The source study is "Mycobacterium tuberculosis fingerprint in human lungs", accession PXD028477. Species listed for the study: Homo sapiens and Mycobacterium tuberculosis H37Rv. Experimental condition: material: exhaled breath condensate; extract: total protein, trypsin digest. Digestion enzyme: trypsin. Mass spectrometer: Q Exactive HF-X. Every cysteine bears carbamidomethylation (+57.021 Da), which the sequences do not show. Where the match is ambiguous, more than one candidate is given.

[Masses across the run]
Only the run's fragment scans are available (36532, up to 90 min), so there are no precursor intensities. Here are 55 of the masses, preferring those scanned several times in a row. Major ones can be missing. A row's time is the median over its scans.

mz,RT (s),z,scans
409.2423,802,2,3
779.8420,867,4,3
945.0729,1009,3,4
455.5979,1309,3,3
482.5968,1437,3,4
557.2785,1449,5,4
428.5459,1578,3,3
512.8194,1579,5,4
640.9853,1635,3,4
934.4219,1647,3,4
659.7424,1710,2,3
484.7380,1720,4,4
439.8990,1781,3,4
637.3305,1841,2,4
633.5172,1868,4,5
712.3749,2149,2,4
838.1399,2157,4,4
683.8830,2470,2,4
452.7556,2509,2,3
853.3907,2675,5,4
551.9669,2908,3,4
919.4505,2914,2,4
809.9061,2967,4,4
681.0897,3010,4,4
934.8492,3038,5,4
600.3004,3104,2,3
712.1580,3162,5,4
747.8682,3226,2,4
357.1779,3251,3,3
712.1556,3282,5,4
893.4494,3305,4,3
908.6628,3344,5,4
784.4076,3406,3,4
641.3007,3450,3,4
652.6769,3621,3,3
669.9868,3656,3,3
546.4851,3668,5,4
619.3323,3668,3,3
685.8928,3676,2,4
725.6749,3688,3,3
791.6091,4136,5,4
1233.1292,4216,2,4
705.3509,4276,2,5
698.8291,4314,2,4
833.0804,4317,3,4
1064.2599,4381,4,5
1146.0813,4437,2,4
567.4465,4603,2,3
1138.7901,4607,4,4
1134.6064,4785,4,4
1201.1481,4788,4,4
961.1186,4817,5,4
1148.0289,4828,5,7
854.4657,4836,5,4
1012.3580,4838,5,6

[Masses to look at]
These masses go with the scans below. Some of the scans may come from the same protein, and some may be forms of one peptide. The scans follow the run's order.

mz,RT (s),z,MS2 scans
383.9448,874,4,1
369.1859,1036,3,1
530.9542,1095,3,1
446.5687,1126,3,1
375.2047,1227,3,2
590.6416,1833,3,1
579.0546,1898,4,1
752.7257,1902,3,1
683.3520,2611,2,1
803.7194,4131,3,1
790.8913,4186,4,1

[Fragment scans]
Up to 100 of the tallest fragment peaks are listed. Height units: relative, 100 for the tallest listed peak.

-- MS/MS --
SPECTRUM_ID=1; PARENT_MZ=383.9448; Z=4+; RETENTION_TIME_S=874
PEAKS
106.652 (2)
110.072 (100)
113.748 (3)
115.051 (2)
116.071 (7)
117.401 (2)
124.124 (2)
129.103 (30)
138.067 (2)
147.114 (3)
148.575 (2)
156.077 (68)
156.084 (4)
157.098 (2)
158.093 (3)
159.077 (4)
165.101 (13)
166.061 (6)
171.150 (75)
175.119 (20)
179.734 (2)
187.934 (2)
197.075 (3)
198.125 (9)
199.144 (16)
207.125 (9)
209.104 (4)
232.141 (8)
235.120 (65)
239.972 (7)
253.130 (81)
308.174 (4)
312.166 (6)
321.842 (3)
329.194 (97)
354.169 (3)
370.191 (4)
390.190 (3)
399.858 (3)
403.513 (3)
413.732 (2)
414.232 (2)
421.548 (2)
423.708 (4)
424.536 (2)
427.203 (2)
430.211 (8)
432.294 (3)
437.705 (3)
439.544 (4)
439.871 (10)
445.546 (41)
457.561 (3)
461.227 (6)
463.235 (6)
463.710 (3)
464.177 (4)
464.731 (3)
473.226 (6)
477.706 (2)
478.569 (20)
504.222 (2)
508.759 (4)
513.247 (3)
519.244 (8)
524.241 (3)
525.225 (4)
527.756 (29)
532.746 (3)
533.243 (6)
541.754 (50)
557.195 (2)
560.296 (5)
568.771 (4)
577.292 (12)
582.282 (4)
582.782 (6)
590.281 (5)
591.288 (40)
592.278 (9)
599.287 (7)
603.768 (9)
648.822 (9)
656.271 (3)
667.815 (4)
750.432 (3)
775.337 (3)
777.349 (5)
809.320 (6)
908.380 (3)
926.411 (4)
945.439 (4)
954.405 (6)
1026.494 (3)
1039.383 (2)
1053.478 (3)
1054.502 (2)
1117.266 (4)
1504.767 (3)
Peak identities: none made
First choice: no peptide assigned

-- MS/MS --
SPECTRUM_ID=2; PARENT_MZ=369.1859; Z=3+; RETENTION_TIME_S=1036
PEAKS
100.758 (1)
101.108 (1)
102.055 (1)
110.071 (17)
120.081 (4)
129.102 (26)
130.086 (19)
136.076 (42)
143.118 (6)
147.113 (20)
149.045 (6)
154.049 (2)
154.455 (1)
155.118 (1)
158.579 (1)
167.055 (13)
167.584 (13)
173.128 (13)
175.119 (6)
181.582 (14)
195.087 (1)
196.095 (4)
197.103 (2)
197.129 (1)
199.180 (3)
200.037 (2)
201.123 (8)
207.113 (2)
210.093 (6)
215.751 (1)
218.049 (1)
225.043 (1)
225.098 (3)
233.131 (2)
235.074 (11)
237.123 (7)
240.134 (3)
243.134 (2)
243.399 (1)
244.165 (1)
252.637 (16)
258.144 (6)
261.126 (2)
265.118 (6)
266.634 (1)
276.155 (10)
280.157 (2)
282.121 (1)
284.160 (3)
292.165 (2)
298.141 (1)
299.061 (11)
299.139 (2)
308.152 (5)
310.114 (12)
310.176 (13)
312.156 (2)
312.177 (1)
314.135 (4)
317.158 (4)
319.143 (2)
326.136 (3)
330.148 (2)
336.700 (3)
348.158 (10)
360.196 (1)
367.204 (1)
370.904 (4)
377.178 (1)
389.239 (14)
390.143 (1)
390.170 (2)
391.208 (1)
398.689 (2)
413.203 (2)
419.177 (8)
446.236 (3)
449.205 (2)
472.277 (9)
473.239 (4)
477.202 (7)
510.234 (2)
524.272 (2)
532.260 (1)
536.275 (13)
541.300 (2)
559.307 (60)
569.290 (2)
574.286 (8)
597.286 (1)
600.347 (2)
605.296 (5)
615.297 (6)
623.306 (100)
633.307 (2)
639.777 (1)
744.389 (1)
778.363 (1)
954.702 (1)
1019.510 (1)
Peak identities: 147.113 = y1 +K | 310.176 = y2 +Y | 473.239 = y3 +Y | 237.123 = y3++ | 574.286 = y4 +T | 744.389 = y6 +GI | 225.098 = b2 +HS | 181.582 = b3++ +H | 419.177 = b4 +G | 210.093 = b4++ | 532.260 = b5 +I | 266.634 = b5++ | 633.307 = b6 +T | 317.158 = b6++ | 398.689 = b7++ +Y | 129.102 = y1-H2O | 130.086 = y1-NH3 | 292.165 = y2-H2O | 615.297 = b6-H2O | 308.152 = b6-H2O++ | 778.363 = b7-H2O | 197.103 = a2 | 282.121 = int SHG | 101.108 = immonium K | 110.071 = immonium H | 136.076 = immonium Y
First choice: HSHGITYYK
Estimated confidence: near certain
From: Ceruloplasmin (CP, P00450)

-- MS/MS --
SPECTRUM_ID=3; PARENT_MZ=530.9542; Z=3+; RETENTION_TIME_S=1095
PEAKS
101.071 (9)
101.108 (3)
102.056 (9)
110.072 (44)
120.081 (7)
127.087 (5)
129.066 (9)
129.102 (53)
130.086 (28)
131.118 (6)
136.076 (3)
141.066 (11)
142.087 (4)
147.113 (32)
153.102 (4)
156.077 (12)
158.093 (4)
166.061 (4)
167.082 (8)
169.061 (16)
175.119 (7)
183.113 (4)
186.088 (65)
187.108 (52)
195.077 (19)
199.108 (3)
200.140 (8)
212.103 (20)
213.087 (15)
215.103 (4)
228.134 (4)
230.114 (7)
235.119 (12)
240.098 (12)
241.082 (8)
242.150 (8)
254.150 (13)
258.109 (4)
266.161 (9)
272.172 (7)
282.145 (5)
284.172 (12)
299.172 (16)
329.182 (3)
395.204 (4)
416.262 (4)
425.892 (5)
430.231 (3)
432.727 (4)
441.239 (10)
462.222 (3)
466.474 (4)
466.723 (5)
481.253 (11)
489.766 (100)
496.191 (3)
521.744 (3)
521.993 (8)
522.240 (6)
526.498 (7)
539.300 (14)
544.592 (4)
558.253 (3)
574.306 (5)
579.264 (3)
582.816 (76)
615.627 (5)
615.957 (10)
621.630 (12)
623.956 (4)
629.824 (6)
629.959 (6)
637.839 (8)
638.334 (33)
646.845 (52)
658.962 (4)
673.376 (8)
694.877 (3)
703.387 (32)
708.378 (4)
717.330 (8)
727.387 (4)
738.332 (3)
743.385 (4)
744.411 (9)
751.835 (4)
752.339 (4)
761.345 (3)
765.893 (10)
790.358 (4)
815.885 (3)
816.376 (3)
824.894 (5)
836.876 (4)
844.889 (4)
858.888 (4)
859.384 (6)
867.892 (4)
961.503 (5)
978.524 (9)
Peak identities: 175.119 = y1 +R | 272.172 = y2 +P | 673.376 = y6 | 744.411 = y7 +A | 441.239 = y8++ +H | 978.524 = y9 +P | 489.766 = y9++ | 539.300 = y10++ +V | 582.816 = y11++ +S | 646.845 = y12++ +Q | 703.387 = y13++ +L | 186.088 = b2 +AN | 299.172 = b3 +L | 727.387 = y7-NH3 | 432.727 = y8-NH3++ | 961.503 = y9-NH3 | 481.253 = y9-NH3++ | 574.306 = y11-NH3++ | 637.839 = y12-H2O++ | 638.334 = y12-NH3++ | 694.877 = y13-NH3++ | 169.061 = b2-NH3 | 282.145 = b3-NH3 | 158.093 = a2 | 187.108 = int SV | 200.140 = int NL-CO | 212.103 = int ASA-H2O | 228.134 = int NL | 230.114 = int ASA | 235.119 = int PH | 242.150 = int LQ | 329.182 = int LQS | 101.071 = immonium Q | 110.072 = immonium H
First choice: ANLQSVPHASASRPR
Estimated confidence: near certain
From: Apolipoprotein L1 (APOL1, O14791)

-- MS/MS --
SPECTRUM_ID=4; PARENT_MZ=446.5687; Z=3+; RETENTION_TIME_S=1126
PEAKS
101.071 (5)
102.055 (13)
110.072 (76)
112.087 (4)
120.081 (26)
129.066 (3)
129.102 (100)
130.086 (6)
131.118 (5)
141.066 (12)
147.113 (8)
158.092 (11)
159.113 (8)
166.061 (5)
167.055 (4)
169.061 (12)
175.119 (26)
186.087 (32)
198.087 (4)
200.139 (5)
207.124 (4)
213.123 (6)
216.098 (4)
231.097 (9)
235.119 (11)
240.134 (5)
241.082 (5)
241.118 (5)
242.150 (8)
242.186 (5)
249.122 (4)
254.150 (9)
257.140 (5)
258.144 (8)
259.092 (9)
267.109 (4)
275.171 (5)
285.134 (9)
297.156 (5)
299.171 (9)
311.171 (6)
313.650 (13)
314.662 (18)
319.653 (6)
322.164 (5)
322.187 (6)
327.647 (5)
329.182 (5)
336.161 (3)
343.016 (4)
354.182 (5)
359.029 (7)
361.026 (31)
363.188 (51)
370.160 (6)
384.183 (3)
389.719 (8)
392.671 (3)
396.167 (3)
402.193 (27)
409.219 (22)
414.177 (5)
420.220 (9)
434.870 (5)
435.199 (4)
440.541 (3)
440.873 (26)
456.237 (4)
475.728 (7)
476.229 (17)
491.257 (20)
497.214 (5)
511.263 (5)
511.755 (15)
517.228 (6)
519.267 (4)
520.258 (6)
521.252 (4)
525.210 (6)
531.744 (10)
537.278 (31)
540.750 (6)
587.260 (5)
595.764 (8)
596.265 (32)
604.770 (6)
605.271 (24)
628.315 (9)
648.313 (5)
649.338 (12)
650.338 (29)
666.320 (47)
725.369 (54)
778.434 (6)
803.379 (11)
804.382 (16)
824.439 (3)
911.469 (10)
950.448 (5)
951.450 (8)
Against scan 3, the neutral mass is about 253.16 Da lighter. Shared peaks include that scan's b2, b3 and y1. Shifted by that mass, divided by the ion's charge: scan 3's y6 to 420.220 (y4 here), y7 to 491.257 (y5 here), y8++ to 314.662 (y6++ here), y9 to 725.369 (y7 here), y9++ to 363.188 (y7++ here).
Peak identities: 175.119 = y1 +R | 420.220 = y4 +SAS | 491.257 = y5 +A | 628.315 = y6 +H | 314.662 = y6++ | 725.369 = y7 +P | 363.188 = y7++ | 824.439 = y8 +V | 911.469 = y9 +S | 456.237 = y9++ | 186.087 = b2 +AN | 299.171 = b3 +L | 354.182 = y7-H2O++ | 511.263 = y10-H2O++ | 511.755 = y10-NH3++ | 169.061 = b2-NH3 | 409.219 = b4-H2O | 158.092 = a2 | 311.171 = int LQS-H2O | 329.182 = int LQS | 101.071 = immonium Q | 110.072 = immonium H | 112.087 = immonium R-NH3
First choice: ANLQSVPHASASR
Estimated confidence: near certain
From: Apolipoprotein L1 (APOL1, O14791)

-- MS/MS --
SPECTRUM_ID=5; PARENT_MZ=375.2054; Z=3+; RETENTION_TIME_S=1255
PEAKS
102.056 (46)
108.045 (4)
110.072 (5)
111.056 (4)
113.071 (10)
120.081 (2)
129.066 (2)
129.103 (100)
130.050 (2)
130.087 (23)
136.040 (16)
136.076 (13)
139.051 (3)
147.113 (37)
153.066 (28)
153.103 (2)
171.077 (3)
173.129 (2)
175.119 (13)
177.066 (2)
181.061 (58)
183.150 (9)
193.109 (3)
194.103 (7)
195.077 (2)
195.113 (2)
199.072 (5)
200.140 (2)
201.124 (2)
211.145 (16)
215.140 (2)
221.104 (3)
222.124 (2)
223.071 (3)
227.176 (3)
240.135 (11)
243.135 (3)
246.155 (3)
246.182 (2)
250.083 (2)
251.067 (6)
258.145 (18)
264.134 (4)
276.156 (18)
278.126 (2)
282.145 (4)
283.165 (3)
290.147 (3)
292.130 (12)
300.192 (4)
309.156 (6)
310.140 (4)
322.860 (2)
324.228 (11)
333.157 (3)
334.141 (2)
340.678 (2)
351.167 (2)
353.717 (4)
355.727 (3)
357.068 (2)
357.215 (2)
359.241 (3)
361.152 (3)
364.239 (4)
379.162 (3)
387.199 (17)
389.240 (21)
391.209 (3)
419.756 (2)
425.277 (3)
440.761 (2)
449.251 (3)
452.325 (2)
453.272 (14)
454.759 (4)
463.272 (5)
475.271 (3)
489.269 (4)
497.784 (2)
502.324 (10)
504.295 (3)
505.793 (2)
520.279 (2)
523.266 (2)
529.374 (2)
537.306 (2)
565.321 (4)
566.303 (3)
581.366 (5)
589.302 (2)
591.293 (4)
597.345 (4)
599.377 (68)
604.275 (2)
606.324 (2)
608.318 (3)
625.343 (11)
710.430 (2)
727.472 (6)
Peak identities: none made
First choice: not identified

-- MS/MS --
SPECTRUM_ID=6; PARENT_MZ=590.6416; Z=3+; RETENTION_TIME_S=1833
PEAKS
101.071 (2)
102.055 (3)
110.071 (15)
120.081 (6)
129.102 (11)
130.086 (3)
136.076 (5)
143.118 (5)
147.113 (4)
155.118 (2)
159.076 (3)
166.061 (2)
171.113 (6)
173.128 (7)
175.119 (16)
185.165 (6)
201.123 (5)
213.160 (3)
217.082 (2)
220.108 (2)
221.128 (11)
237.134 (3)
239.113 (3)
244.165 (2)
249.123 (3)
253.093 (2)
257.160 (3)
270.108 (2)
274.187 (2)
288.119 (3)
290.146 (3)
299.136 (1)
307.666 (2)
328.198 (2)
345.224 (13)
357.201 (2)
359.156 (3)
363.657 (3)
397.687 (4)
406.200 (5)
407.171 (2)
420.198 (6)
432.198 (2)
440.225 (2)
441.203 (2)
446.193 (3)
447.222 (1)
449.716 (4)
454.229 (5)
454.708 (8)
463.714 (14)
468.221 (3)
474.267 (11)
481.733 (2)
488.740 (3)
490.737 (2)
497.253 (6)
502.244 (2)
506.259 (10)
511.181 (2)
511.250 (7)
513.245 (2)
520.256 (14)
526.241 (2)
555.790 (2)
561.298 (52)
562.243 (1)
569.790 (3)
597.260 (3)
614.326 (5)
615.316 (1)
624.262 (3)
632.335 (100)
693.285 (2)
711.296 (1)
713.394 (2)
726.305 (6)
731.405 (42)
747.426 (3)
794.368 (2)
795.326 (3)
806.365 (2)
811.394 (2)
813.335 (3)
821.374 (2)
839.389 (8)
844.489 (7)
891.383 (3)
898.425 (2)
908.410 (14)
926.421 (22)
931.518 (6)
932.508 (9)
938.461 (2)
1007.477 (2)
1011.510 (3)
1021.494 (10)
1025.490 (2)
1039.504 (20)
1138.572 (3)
Peak identities: 175.119 = y1 +R | 274.187 = y2 +V | 345.224 = y3 +A | 474.267 = y4 +E | 561.298 = y5 +S | 632.335 = y6 +A | 731.405 = y7 +V | 844.489 = y8 +L | 931.518 = y9 +S | 468.221 = b4 | 597.260 = b5 +E | 299.136 = b5++ | 726.305 = b6 +E | 363.657 = b6++ | 839.389 = b7 +L | 420.198 = b7++ | 926.421 = b8 +S | 463.714 = b8++ | 1039.504 = b9 +L | 520.256 = b9++ | 1138.572 = b10 +V | 569.790 = b10++ | 257.160 = y2-NH3 | 328.198 = y3-NH3 | 614.326 = y6-H2O | 307.666 = y6-H2O++ | 713.394 = y7-H2O | 357.201 = y7-H2O++ | 821.374 = b7-H2O | 908.410 = b8-H2O | 454.708 = b8-H2O++ | 1021.494 = b9-H2O | 511.250 = b9-H2O++ | 440.225 = a4 | 811.394 = a7 | 898.425 = a8 | 1011.510 = a9 | 143.118 = int VA-CO | 159.076 = int AS | 171.113 = int VA | 173.128 = int LS-CO | 185.165 = int LV-CO | 201.123 = int LS | 213.160 = int LV | 217.082 = int SE | 253.093 = int DH | 270.108 = int ASE-H2O | 288.119 = int ASE | 359.156 = int ASEA | 511.181 = int DHEE | 102.055 = immonium E | 110.071 = immonium H
First choice: SKDHEELSLVASEAVR
Estimated confidence: near certain
From: Carboxypeptidase B2 (CPB2, Q96IY4)

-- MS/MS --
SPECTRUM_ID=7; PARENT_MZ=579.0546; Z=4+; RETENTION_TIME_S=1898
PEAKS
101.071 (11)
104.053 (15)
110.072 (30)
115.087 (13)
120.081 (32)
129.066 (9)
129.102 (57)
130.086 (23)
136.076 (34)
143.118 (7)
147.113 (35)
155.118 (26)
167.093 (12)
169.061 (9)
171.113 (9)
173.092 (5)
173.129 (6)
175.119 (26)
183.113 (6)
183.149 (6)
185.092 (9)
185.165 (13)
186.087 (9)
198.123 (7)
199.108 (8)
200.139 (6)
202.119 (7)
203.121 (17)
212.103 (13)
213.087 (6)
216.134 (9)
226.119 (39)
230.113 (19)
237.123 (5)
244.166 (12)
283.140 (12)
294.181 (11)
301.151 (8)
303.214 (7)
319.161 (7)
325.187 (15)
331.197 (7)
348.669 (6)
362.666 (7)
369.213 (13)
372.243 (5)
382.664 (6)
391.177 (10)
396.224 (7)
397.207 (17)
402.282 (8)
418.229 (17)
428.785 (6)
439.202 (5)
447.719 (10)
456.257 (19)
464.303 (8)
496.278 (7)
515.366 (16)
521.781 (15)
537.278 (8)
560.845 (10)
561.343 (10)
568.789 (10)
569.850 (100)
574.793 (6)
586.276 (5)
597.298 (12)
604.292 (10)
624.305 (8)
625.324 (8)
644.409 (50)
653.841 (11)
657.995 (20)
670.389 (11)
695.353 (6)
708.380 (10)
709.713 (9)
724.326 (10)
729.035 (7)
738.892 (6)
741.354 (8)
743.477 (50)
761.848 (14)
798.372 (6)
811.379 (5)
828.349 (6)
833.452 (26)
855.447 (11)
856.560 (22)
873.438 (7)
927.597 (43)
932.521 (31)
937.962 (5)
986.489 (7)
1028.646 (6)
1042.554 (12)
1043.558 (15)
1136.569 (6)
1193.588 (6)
Peak identities: none made
First choice: no confident match

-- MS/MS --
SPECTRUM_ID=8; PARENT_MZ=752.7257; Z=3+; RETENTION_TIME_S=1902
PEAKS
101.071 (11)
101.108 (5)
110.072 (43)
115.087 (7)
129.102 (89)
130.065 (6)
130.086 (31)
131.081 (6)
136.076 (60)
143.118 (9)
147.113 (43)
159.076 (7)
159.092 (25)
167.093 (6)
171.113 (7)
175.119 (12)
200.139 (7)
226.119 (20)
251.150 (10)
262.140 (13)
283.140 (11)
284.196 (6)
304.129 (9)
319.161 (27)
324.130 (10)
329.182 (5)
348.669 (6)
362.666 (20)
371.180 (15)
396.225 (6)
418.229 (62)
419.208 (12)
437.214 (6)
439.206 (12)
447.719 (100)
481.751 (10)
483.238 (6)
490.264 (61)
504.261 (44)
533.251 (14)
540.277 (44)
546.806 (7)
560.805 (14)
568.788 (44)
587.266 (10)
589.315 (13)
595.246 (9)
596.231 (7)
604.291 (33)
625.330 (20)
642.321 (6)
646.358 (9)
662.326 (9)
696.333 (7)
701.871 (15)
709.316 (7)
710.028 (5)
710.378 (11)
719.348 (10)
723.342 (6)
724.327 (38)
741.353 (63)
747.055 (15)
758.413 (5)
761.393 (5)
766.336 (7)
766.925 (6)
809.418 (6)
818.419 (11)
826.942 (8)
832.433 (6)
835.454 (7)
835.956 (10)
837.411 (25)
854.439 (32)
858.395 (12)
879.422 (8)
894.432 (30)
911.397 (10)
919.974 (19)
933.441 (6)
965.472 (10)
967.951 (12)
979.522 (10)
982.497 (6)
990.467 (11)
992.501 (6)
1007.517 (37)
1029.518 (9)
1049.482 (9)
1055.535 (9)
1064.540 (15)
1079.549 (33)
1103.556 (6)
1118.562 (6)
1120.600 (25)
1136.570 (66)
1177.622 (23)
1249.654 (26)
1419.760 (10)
Peak identities: 147.113 = y1 +K | 262.140 = y2 +D | 319.161 = y3 +G | 418.229 = y4 +V | 604.291 = y6 +AD | 741.353 = y7 +H | 371.180 = y7++ | 854.439 = y8 +L | 982.497 = y9 +Q | 1079.549 = y10 +P | 540.277 = y10++ | 1136.570 = y11 +G | 568.788 = y11++ | 1249.654 = y12 +L | 625.330 = y12++ | 1419.760 = y14 +GI | 710.378 = y14++ | 766.925 = y15++ +L | 835.454 = y16++ +H | 1064.540 = y20++ | 710.028 = y20+++ | 200.139 = b2 +KA | 329.182 = b3 +E | 587.266 = b5 +EE | 724.327 = b6 +H | 362.666 = b6++ | 837.411 = b7 +L | 419.208 = b7++ | 894.432 = b8 +G | 447.719 = b8++ | 1007.517 = b9 +I | 504.261 = b9++ | 1120.600 = b10 +L | 560.805 = b10++ | 1177.622 = b11 +G | 589.315 = b11++ | 701.871 = b13++ +PQ | 758.413 = b14++ +L | 826.942 = b15++ +H | 919.974 = b17++ +AD | 1055.535 = b20++ +VGD | 129.102 = y1-H2O | 130.086 = y1-NH3 | 723.342 = y7-H2O | 965.472 = y9-NH3 | 483.238 = y9-NH3++ | 1118.562 = y11-H2O | 439.206 = b8-NH3++ | 101.108 = a1 | 696.333 = a6 | 809.418 = a7 | 979.522 = a9 | 747.055 = p-NH3+++ | 143.118 = int LG-CO | 171.113 = int LG | 226.119 = int PQ | 251.150 = int HL | 283.140 = int GPQ | 284.196 = int LGI | 324.130 = int HAD | 396.225 = int LGPQ | 437.214 = int EHLG | 662.326 = int PQLHAD | 101.071 = immonium Q | 110.072 = immonium H | 835.956 = y16++ M+1
First choice: KAEEEHLGILGPQLHADVGDK
Estimated confidence: near certain
From: Ceruloplasmin (CP, P00450)

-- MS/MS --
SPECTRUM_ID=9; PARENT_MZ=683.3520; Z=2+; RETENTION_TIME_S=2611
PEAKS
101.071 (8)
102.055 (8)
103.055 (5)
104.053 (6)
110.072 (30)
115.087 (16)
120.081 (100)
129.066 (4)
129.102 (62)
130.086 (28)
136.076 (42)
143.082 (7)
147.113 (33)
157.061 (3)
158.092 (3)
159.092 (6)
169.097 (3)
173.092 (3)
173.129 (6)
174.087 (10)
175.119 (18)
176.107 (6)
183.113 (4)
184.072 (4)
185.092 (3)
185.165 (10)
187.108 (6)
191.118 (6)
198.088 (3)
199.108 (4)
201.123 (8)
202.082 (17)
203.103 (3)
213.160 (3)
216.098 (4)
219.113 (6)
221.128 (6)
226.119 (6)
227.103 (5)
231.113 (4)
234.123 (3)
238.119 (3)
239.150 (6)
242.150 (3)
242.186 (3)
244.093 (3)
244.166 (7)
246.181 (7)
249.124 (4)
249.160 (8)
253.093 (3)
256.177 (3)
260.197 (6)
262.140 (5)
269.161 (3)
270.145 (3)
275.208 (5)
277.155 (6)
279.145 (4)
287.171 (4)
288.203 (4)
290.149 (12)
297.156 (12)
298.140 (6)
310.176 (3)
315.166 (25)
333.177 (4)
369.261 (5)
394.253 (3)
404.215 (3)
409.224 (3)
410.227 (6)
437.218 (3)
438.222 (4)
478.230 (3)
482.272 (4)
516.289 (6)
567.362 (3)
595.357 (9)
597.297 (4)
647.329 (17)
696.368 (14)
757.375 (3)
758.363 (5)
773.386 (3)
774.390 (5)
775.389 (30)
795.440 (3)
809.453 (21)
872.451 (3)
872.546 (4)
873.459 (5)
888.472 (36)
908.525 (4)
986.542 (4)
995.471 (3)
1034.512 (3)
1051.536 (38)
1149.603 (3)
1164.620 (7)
Peak identities: none made
First choice: unidentified

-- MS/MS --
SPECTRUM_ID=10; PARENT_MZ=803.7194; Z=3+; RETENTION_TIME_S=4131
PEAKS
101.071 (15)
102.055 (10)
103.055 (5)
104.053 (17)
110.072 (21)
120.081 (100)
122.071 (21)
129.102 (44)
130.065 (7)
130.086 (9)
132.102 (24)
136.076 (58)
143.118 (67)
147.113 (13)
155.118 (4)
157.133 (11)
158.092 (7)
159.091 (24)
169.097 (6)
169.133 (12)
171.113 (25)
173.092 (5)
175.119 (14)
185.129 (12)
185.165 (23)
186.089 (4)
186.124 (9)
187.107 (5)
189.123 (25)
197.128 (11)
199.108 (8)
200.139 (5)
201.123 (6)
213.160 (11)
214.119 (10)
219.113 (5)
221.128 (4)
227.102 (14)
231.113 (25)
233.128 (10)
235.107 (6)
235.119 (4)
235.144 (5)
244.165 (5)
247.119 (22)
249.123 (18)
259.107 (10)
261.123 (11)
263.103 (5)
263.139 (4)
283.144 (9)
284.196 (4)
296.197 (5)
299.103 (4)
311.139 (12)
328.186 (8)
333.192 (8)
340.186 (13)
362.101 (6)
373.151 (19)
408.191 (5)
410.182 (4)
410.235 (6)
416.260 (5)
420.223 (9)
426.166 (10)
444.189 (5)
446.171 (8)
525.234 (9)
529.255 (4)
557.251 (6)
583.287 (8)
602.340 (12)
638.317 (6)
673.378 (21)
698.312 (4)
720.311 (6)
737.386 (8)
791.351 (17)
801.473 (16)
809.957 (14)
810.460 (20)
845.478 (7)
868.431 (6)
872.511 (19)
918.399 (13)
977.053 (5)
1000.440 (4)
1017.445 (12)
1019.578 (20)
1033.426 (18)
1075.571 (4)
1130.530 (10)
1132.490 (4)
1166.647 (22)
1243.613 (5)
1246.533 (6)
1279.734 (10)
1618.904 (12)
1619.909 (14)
Peak identities: 147.113 = y1 +K | 333.192 = y2 +W | 420.223 = y3 +S | 583.287 = y4 +Y | 698.312 = y5 +D | 918.399 = y7 +GY | 1033.426 = y8 +D | 1132.490 = y9 +V | 1246.533 = y10 +N | 213.160 = b2 +LV | 328.186 = b3 +D | 638.317 = b5 +FY | 737.386 = b6 +V | 868.431 = b7 +M | 129.102 = y1-H2O | 130.086 = y1-NH3 | 283.144 = y4-H2O++ | 185.165 = a2 | 296.197 = int PVV | 426.166 = int DFY | 525.234 = int VDFY | 104.053 = immonium M | 120.081 = immonium F | 136.076 = immonium Y | 159.091 = immonium W
First choice: LVDFYVMPVVNVDGYDYSWK
Estimated confidence: near certain
From: Carboxypeptidase B2 (CPB2, Q96IY4)

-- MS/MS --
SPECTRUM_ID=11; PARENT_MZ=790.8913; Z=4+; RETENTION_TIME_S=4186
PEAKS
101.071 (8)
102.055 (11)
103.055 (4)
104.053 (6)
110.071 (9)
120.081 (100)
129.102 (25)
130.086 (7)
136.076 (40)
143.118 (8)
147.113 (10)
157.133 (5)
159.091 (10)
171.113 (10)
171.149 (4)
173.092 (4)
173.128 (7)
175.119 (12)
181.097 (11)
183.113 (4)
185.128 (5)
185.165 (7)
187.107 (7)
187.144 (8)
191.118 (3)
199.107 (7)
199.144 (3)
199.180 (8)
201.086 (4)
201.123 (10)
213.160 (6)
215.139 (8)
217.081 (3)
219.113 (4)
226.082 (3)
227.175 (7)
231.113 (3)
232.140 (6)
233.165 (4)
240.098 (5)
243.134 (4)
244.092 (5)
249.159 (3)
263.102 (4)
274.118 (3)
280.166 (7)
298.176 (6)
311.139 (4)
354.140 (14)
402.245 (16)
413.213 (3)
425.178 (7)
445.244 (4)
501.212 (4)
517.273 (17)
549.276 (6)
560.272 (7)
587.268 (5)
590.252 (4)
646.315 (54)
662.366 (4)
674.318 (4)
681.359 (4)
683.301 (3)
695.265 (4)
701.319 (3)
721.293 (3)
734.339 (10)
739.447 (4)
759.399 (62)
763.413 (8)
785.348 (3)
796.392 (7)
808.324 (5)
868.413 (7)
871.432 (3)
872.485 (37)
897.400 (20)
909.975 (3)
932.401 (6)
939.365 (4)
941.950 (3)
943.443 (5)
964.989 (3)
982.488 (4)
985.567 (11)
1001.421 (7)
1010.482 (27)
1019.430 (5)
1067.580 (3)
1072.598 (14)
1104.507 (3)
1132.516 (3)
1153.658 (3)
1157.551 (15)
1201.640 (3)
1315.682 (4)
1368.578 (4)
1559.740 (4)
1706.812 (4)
Peak identities: 175.119 = y1 +R | 402.245 = y3 +NI | 517.273 = y4 +D | 646.315 = y5 +E | 759.399 = y6 +L | 872.485 = y7 +L | 985.567 = y8 +L | 1072.598 = y9 +S | 1201.640 = y10 +E | 1315.682 = y11 +N | 1559.740 = y13 +DE | 1706.812 = y14 +F | 587.268 = b5 | 734.339 = b6 +F | 897.400 = b7 +Y | 1010.482 = b8 +L | 1157.551 = b9 +F | 187.107 = a2 | 982.488 = a8 | 171.113 = int PT-CO | 173.128 = int TV-CO | 181.097 = int PT-H2O | 183.113 = int TV-H2O | 199.107 = int PT | 199.180 = int LL-CO | 201.123 = int TV | 215.139 = int LE-CO | 217.081 = int ES | 226.082 = int EN-H2O | 227.175 = int LL | 243.134 = int LE | 244.092 = int EN | 263.102 = int FD | 280.166 = int PTV-H2O | 298.176 = int PTV | 311.139 = int FY | 445.244 = int FPTV | 560.272 = int PTVFD | 102.055 = immonium E | 120.081 = immonium F | 136.076 = immonium Y
First choice: DVDKEFYLFPTVFDENESLLLEDNIR
Estimated confidence: near certain
From: Ceruloplasmin (CP, P00450)

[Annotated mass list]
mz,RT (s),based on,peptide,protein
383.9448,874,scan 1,unknown,-
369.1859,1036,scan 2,HSHGITYYK,CP
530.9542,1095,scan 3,ANLQSVPHASASRPR,APOL1
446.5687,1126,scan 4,ANLQSVPHASASR,APOL1
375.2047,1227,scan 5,unknown,-
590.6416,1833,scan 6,SKDHEELSLVASEAVR,CPB2
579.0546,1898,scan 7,unknown,-
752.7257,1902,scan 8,KAEEEHLGILGPQLHADVGDK,CP
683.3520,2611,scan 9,unknown,-
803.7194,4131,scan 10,LVDFYVMPVVNVDGYDYSWK,CPB2
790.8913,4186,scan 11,DVDKEFYLFPTVFDENESLLLEDNIR,CP

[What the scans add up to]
- Scans 2, 8 and 11: 3 peptides of Ceruloplasmin (CP, P00450). These scans cover residues 120-128, 573-598 and 799-819 of its 1065 residues.
- Scans 3 and 4: 2 peptides of Apolipoprotein L1 (APOL1, O14791). These scans cover residues 291-305 of its 398 residues.
- Scans 6 and 10: 2 peptides of Carboxypeptidase B2 (CPB2, Q96IY4). These scans cover residues 214-233 and 327-342 of its 423 residues.